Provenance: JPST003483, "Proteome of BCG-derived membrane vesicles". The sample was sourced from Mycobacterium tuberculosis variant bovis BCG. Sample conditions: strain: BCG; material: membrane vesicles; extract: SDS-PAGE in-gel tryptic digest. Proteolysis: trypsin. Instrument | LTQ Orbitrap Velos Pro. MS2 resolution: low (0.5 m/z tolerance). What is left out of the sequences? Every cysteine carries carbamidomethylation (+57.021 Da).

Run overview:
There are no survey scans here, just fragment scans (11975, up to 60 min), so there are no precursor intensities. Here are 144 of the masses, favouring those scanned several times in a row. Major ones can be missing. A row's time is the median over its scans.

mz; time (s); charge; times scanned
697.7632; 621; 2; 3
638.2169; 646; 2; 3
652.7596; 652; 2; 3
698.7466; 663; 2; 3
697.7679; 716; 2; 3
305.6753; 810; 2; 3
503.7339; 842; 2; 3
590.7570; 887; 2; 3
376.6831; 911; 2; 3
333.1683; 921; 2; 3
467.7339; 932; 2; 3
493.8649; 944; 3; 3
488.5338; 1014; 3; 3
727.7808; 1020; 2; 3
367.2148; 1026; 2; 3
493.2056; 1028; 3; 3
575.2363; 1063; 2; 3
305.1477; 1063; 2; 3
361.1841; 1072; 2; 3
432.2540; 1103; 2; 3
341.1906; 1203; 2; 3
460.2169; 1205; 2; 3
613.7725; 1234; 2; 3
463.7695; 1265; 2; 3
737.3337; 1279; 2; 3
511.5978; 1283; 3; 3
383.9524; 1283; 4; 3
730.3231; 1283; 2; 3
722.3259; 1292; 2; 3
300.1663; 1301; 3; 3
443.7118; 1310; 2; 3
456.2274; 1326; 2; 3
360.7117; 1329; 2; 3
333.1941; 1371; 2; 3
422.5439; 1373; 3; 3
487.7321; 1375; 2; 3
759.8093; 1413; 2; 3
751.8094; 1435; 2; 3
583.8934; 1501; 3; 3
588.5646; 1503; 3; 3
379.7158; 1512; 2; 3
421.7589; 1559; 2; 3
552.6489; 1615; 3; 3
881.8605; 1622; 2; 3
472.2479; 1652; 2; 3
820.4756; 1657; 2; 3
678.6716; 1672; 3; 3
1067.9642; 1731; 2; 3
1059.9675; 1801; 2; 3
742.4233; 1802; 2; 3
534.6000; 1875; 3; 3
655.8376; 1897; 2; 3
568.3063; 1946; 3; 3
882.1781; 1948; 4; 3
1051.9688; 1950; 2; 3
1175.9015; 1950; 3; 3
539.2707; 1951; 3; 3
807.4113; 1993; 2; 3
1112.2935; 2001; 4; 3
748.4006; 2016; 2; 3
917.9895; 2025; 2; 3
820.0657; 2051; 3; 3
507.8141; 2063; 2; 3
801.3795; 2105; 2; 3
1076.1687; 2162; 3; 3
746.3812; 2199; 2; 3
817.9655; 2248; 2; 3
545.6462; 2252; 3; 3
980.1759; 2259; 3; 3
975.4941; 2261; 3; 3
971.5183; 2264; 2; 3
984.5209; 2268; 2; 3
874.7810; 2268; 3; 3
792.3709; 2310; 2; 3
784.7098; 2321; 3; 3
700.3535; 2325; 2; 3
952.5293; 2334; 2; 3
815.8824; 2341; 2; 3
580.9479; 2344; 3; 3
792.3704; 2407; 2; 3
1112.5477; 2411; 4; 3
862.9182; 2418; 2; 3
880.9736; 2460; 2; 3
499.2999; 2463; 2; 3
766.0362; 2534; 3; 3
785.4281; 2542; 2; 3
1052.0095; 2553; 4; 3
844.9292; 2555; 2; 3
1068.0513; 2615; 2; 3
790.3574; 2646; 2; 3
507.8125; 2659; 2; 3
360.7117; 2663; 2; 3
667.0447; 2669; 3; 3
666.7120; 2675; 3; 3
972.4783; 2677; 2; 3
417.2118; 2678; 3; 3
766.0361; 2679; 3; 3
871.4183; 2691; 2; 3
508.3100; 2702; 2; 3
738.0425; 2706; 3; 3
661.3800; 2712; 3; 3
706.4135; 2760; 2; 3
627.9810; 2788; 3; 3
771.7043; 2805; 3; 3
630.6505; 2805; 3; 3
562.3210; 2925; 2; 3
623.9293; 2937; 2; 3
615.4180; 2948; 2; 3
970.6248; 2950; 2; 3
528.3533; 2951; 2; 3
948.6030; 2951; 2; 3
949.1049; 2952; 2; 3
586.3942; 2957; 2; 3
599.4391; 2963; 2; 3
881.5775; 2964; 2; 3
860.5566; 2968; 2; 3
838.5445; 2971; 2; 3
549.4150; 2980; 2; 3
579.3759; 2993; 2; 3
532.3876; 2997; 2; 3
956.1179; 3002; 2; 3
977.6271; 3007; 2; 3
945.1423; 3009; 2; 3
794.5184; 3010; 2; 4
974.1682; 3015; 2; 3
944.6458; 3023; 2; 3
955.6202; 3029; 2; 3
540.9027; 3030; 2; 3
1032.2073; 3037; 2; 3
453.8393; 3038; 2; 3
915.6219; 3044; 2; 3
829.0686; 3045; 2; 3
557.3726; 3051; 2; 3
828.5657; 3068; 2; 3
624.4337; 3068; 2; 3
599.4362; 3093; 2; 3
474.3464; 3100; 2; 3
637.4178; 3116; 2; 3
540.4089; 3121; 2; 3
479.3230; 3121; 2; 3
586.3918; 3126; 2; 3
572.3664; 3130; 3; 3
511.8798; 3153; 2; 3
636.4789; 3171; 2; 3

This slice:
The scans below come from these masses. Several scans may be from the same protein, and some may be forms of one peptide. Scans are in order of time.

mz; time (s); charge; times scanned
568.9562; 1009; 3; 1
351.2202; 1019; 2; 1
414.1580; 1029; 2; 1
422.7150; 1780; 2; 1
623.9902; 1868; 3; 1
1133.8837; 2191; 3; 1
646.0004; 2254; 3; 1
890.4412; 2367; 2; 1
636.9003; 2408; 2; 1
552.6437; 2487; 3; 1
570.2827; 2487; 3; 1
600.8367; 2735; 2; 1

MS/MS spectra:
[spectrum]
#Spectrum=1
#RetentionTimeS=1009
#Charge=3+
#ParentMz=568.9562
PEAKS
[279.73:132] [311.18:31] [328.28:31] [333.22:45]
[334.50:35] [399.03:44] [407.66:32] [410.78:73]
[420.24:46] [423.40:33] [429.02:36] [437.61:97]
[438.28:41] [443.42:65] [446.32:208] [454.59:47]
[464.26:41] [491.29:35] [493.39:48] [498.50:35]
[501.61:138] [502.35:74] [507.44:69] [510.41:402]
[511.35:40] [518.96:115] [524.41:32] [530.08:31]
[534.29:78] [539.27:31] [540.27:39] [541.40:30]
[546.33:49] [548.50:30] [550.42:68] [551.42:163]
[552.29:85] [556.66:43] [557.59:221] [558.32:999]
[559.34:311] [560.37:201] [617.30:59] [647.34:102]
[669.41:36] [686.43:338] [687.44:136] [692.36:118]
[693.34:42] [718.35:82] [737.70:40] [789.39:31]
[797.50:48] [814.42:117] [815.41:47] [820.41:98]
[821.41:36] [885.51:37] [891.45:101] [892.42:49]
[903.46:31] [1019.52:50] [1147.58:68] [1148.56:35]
Peaks accounted for:
| m/z | ion |
|---|---|
| 333.22 | y3 |
| 558.32 | y5 |
| 279.73 | y5^2 |
| 686.43 | y6 |
| 814.42 | y7 |
| 407.66 | y7^2 |
| 885.51 | y8 |
| 692.36 | b6 |
| 820.41 | b7 |
| 410.78 | b7^2 |
| 891.45 | b8 |
| 446.32 | b8^2 |
| 1019.52 | b9 |
| 510.41 | b9^2 |
| 1147.58 | b10 |
| 540.27 | y5-H2O |
| 546.33 | b5-H2O |
| 559.34 | y5 isotope |
| 687.44 | y6 isotope |
| 693.34 | b6 isotope |
| 815.41 | y7 isotope |
| 821.41 | b7 isotope |
| 892.42 | b8 isotope |
| 1148.56 | b10 isotope |
Putative peptide: ANQHLQQAQQPQTGR [confident]
From: UPF0603 protein Rv2345 (Rv2345, P9WFJ5)

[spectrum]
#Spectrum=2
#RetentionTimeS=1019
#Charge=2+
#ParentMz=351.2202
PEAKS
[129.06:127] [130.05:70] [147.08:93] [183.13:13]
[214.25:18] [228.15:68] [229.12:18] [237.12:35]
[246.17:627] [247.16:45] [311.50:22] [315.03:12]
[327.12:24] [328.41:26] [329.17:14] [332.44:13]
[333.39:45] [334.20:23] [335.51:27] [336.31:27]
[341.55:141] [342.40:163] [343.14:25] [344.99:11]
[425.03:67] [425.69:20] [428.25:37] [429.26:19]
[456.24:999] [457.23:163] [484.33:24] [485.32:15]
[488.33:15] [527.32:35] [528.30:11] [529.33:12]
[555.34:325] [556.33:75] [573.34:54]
Peaks accounted for:
| m/z | ion |
|---|---|
| 246.17 | y2 |
| 343.14 | b4 |
| 456.24 | b5 |
| 527.32 | b6 |
| 228.15 | y2-H2O |
| 484.33 | y5-NH3 |
| 428.25 | a5 |
| 342.40 | precursor-H2O^2 |
| 457.23 | b5 isotope |
| 528.30 | b6 isotope |
Putative peptide: SIAALAR [unlikely] or SLAAIAR [unlikely]
I/L variants: identical fragment masses.
From: Putative ribonuclease VapC45 (vapC45, O53465), if the peptide is right

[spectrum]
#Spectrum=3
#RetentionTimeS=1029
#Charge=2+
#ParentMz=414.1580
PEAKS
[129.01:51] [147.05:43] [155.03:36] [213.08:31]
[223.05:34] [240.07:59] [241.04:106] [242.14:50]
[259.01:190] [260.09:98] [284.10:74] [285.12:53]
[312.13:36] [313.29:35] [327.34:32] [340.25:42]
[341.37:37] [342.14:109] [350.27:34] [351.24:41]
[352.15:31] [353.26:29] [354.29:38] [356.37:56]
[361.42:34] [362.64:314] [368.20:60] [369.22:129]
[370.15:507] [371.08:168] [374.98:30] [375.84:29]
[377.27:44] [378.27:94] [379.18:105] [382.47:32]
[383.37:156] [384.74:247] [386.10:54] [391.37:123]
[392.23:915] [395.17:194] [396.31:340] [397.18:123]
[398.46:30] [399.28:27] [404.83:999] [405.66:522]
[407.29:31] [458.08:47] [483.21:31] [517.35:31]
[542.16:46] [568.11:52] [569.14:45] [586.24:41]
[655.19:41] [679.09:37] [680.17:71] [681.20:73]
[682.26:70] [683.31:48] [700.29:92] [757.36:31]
Peaks accounted for: none made
Putative peptide: not identified

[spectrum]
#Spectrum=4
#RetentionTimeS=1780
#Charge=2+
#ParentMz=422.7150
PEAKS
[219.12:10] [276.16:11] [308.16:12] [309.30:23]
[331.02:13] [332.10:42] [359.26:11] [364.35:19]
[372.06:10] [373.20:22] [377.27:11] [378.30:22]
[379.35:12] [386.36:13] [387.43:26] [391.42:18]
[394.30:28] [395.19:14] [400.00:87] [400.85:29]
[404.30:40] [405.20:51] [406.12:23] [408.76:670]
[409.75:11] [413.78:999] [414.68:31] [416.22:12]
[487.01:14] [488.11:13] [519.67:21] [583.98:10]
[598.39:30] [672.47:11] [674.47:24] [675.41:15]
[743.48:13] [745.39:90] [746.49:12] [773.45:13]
Peaks accounted for: none made
Putative peptide: no peptide assigned

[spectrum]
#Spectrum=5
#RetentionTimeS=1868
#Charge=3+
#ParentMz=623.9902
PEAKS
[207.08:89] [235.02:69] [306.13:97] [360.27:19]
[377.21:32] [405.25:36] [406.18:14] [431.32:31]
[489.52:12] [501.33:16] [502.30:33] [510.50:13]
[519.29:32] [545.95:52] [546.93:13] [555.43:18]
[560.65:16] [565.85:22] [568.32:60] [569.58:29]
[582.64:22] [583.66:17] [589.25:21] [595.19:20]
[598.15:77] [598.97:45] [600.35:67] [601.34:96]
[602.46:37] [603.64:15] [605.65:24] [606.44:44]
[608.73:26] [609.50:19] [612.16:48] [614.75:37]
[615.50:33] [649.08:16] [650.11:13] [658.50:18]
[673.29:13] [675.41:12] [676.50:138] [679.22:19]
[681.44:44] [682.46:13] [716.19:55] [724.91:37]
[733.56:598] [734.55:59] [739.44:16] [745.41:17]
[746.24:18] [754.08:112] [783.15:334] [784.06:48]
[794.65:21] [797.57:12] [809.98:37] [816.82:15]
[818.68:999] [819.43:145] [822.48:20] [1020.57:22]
Peaks accounted for:
| m/z | ion |
|---|---|
| 431.32 | y4 |
| 568.32 | y5 |
| 681.44 | y6 |
| 794.65 | y7 |
| 676.50 | y13^2 |
| 733.56 | y14^2 |
| 783.15 | y15^2 |
| 818.68 | y16^2 |
| 235.02 | b2 |
| 306.13 | b3 |
| 405.25 | b4 |
| 1020.57 | y9-NH3 |
| 502.30 | b5-NH3 |
| 600.35 | b6-H2O |
| 601.34 | b6-NH3 |
| 207.08 | a2 |
| 602.46 | b6-NH3 isotope |
| 682.46 | y6 isotope |
Putative peptide: SFAVNVGGTENLLHAGQR [confident]
From: 3 beta-hydroxysteroid dehydrogenase/Delta 5-->4-isomerase (Rv1106c, P9WQP7)

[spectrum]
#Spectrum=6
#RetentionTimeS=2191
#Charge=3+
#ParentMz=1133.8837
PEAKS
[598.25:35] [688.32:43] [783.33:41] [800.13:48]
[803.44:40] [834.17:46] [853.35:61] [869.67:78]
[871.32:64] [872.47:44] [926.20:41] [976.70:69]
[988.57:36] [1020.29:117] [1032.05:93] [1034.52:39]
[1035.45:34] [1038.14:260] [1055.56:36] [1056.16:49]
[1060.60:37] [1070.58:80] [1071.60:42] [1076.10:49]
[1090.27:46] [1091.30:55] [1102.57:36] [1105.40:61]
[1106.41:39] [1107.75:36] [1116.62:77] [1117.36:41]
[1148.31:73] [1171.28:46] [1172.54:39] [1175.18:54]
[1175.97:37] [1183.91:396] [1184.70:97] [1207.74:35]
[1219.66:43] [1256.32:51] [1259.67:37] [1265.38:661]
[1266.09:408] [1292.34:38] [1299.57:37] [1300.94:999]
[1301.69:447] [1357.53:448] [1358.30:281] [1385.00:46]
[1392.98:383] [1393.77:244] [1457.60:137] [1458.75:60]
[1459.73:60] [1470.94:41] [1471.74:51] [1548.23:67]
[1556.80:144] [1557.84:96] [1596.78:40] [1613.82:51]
Peaks accounted for:
| m/z | ion |
|---|---|
| 688.32 | y6 |
| 803.44 | y7 |
| 988.57 | y9 |
| 1172.54 | y11 |
| 1259.67 | y12 |
| 869.67 | y17^2 |
| 926.20 | y18^2 |
| 976.70 | y19^2 |
| 1020.29 | y20^2 |
| 1055.56 | y21^2 |
| 1091.30 | y22^2 |
| 1148.31 | y23^2 |
| 1183.91 | y24^2 |
| 1265.38 | y25^2 |
| 1300.94 | y26^2 |
| 1357.53 | y27^2 |
| 1392.98 | y28^2 |
| 1457.60 | y29^2 |
| 1038.14 | y31^3 |
| 871.32 | b9 |
| 1034.52 | b10 |
| 1219.66 | b12 |
| 1171.28 | b24^2 |
| 1032.05 | y31-H2O^3 |
| 598.25 | b6-H2O |
| 853.35 | b9-H2O |
| 872.47 | b9 isotope |
Putative peptide: SSNPTEAIAYANAASTLAAHAQSLANADVQSAQR [confident]
From: UPF0603 protein Rv2345 (Rv2345, P9WFJ5)

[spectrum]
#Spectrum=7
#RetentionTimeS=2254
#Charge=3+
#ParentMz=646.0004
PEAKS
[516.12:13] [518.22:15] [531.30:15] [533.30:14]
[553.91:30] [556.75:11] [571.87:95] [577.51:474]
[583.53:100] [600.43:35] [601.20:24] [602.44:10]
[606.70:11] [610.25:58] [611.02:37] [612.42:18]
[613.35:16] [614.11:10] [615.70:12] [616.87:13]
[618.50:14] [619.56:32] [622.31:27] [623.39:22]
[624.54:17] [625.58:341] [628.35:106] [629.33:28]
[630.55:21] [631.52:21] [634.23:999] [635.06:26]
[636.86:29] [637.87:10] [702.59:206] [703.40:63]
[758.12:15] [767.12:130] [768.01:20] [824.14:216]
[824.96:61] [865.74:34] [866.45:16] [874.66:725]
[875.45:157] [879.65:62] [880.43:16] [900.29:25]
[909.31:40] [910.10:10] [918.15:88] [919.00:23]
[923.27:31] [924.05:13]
Peaks accounted for:
| m/z | ion |
|---|---|
| 553.91 | y9^2 |
| 702.59 | y12^2 |
| 767.12 | y13^2 |
| 824.14 | y14^2 |
| 874.66 | y15^2 |
| 583.53 | y15^3 |
| 918.15 | y16^2 |
Putative peptide: TSTNELALAIEEFGERR [confident]
From: UPF0603 protein Rv2345 (Rv2345, P9WFJ5)

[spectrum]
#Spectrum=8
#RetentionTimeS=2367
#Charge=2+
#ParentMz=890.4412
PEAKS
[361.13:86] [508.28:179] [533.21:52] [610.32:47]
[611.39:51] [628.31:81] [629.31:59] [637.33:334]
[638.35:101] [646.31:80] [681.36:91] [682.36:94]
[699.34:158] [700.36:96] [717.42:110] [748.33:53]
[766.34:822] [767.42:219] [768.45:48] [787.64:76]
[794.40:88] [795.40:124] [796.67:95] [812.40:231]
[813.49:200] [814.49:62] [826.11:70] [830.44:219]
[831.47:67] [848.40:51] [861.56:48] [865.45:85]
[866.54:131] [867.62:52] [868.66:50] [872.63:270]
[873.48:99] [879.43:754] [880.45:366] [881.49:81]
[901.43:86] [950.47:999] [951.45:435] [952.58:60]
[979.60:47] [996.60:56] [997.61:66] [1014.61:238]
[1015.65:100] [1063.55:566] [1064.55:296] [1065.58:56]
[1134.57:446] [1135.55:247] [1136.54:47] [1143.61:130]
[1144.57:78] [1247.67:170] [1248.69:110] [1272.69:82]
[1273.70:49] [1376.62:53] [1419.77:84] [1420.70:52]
Peaks accounted for:
| m/z | ion |
|---|---|
| 361.13 | y3 |
| 508.28 | y4 |
| 637.33 | y5 |
| 766.34 | y6 |
| 879.43 | y7 |
| 950.47 | y8 |
| 1063.55 | y9 |
| 1134.57 | y10 |
| 1247.67 | y11 |
| 1376.62 | y12 |
| 796.67 | y14^2 |
| 533.21 | b5 |
| 646.31 | b6 |
| 717.42 | b7 |
| 830.44 | b8 |
| 901.43 | b9 |
| 1014.61 | b10 |
| 1143.61 | b11 |
| 1272.69 | b12 |
| 1419.77 | b13 |
| 748.33 | y6-H2O |
| 861.56 | y7-H2O |
| 628.31 | b6-H2O |
| 699.34 | b7-H2O |
| 812.40 | b8-H2O |
| 996.60 | b10-H2O |
| 997.61 | b10-NH3 |
| 638.35 | y5 isotope |
| 767.42 | y6 isotope |
| 831.47 | b8 isotope |
| 880.45 | y7 isotope |
| 951.45 | y8 isotope |
| 1015.65 | b10 isotope |
| 1064.55 | y9 isotope |
| 1135.55 | y10 isotope |
| 1144.57 | b11 isotope |
| 1248.69 | y11 isotope |
| 1273.70 | b12 isotope |
| 1420.70 | b13 isotope |
Putative peptide: TSTNELALAIEEFGER [confident]
From: UPF0603 protein Rv2345 (Rv2345, P9WFJ5)

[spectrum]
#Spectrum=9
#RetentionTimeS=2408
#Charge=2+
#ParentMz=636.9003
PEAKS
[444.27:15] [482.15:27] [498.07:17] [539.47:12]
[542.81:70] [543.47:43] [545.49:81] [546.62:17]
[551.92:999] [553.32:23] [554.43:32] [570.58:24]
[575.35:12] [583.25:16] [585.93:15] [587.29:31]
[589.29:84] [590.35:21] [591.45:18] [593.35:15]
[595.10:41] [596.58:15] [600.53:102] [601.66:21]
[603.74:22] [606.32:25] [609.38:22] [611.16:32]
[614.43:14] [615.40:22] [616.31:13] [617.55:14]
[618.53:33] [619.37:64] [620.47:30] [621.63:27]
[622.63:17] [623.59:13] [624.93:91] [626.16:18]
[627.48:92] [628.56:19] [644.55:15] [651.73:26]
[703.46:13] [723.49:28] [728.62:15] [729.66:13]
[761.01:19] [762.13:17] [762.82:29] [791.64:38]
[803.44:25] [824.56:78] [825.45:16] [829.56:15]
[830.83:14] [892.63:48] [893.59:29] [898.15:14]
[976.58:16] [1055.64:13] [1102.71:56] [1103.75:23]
Peaks accounted for:
| m/z | ion |
|---|---|
| 545.49 | y5 |
| 791.64 | y7 |
| 892.63 | y8 |
| 1102.71 | y10 |
| 551.92 | y10^2 |
| 627.48 | y6-NH3 |
| 546.62 | y5 isotope |
| 628.56 | y6-NH3 isotope |
| 893.59 | y8 isotope |
| 1103.75 | y10 isotope |
Putative peptide: VAPLTFVTILAK [confident]
From: UPF0336 protein Rv0637 (Rv0637, P9WFJ9)

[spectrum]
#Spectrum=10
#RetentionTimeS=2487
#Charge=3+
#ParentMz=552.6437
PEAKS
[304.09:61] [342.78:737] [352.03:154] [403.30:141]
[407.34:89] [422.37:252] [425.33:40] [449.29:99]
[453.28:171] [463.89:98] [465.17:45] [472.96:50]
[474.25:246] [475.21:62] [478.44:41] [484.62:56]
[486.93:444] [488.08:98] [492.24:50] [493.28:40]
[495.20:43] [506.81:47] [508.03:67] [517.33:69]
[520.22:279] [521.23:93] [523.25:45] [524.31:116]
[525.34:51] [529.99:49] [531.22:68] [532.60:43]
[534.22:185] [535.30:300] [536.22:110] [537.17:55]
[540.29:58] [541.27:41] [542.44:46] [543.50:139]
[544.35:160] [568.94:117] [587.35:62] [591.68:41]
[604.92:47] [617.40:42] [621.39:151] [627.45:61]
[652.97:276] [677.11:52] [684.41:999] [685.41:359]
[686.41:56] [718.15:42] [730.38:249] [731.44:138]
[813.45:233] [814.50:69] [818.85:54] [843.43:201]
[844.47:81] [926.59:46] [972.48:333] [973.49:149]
Peaks accounted for:
| m/z | ion |
|---|---|
| 304.09 | y2 |
| 403.30 | y3 |
| 474.25 | y4 |
| 587.35 | y5 |
| 684.41 | y6 |
| 342.78 | y6^2 |
| 813.45 | y7 |
| 407.34 | y7^2 |
| 926.59 | y8 |
| 463.89 | y8^2 |
| 568.94 | y10^2 |
| 652.97 | y12^2 |
| 352.03 | b3 |
| 449.29 | b4 |
| 520.22 | b5 |
| 617.40 | b6 |
| 730.38 | b7 |
| 843.43 | b8 |
| 422.37 | b8^2 |
| 972.48 | b9 |
| 486.93 | b9^2 |
| 535.30 | b10^2 |
| 627.45 | b12^2 |
| 492.24 | a5 |
| 475.21 | y4 isotope |
| 521.23 | b5 isotope |
| 685.41 | y6 isotope |
| 731.44 | b7 isotope |
| 814.50 | y7 isotope |
| 844.47 | b8 isotope |
| 973.49 | b9 isotope |
Putative peptide: FGFPAPLLEPLAVER [confident]
From: 3 beta-hydroxysteroid dehydrogenase/Delta 5-->4-isomerase (Rv1106c, P9WQP7)

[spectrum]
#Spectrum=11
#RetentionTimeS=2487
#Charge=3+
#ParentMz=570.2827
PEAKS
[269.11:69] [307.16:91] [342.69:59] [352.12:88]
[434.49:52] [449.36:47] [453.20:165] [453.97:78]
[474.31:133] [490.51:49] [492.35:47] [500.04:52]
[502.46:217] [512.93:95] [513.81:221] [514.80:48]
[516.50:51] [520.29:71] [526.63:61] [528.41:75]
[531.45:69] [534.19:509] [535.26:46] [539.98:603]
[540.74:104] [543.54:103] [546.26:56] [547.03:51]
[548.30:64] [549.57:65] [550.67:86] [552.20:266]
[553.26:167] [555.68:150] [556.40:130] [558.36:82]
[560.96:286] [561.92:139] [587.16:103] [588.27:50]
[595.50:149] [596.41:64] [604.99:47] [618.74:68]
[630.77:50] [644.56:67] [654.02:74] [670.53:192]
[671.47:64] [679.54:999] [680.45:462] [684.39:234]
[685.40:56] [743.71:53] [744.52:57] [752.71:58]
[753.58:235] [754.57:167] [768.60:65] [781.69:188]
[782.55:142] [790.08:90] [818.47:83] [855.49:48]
Relative to scan 10, this peptide measures about 52.92 Da heavier. The peaks in common include that scan's b3, b4, b5, y4, y5 and y6. Moved by the same mass, divided by the ion's charge: that scan's y10^2 to 595.50, y12^2 to 679.54.
Peaks accounted for:
| m/z | ion |
|---|---|
| 474.31 | y4 |
| 587.16 | y5 |
| 684.39 | y6 |
| 595.50 | y10^2 |
| 630.77 | y11^2 |
| 679.54 | y12^2 |
| 781.69 | y14^2 |
| 352.12 | b3 |
| 449.36 | b4 |
| 520.29 | b5 |
| 588.27 | y5 isotope |
| 685.40 | y6 isotope |
Putative peptide: FGFPAPLLEPLAVER, carrying an iron(III) ion in place of three protons (+52.911 Da) at an undetermined site [probable]
From: 3 beta-hydroxysteroid dehydrogenase/Delta 5-->4-isomerase (Rv1106c, P9WQP7)

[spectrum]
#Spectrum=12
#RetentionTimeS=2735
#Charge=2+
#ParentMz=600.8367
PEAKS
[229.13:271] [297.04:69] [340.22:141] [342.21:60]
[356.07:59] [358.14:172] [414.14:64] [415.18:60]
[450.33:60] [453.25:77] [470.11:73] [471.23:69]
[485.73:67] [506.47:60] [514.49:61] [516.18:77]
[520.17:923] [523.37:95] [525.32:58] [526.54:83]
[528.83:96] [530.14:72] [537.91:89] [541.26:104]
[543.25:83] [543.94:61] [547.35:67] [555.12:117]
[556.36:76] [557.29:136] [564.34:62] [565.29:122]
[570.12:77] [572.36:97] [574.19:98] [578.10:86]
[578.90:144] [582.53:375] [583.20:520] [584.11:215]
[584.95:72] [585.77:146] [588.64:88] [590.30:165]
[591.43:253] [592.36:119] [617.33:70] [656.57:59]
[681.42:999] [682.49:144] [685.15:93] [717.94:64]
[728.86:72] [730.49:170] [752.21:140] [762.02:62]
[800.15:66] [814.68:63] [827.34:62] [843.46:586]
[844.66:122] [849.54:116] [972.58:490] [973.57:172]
Against scan 10, this peptide measures about 455.25 Da lighter. The peaks in common include scan 10's b5, b6, b7, b8 and b9. Moved by the same mass: scan 10's y6 to 229.13 (y2 here), y7 to 358.14 (y3 here).
Peaks accounted for:
| m/z | ion |
|---|---|
| 229.13 | y2 |
| 358.14 | y3 |
| 681.42 | y6 |
| 752.21 | y7 |
| 849.54 | y8 |
| 520.17 | b5 |
| 617.33 | b6 |
| 730.49 | b7 |
| 843.46 | b8 |
| 972.58 | b9 |
| 340.22 | y3-H2O |
| 453.25 | y4-H2O |
| 682.49 | y6 isotope |
| 844.66 | b8 isotope |
| 973.57 | b9 isotope |
Putative peptide: FGFPAPLLEPL [confident]
From: 3 beta-hydroxysteroid dehydrogenase/Delta 5-->4-isomerase (Rv1106c, P9WQP7)

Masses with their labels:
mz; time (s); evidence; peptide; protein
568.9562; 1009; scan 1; ANQHLQQAQQPQTGR; Rv2345
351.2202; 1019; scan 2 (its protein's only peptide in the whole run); SIAALAR (only a guess); vapC45, if the peptide is right (rests on one peptide)
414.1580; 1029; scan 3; unknown; -
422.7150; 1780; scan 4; unknown; -
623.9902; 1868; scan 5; SFAVNVGGTENLLHAGQR; Rv1106c
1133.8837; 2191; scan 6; SSNPTEAIAYANAASTLAAHAQSLANADVQSAQR; Rv2345
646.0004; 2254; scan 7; TSTNELALAIEEFGERR; Rv2345
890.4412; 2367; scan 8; TSTNELALAIEEFGER; Rv2345
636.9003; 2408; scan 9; VAPLTFVTILAK; Rv0637
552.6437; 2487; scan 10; FGFPAPLLEPLAVER; Rv1106c
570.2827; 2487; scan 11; FGFPAPLLEPLAVER plus an iron(III) ion in place of three protons (+52.911 Da), site not determined; Rv1106c
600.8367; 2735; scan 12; FGFPAPLLEPL; Rv1106c

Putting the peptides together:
- Scans 1, 6, 7 and 8: 4 peptides of UPF0603 protein Rv2345 (Rv2345, P9WFJ5). These scans cover residues 233-249, 445-459 and 566-599 of its 660 residues.
- Scans 5, 10, 11 and 12: 3 peptides of 3 beta-hydroxysteroid dehydrogenase/Delta 5-->4-isomerase (Rv1106c, P9WQP7). These scans cover residues 103-120 and 299-313 of its 370 residues.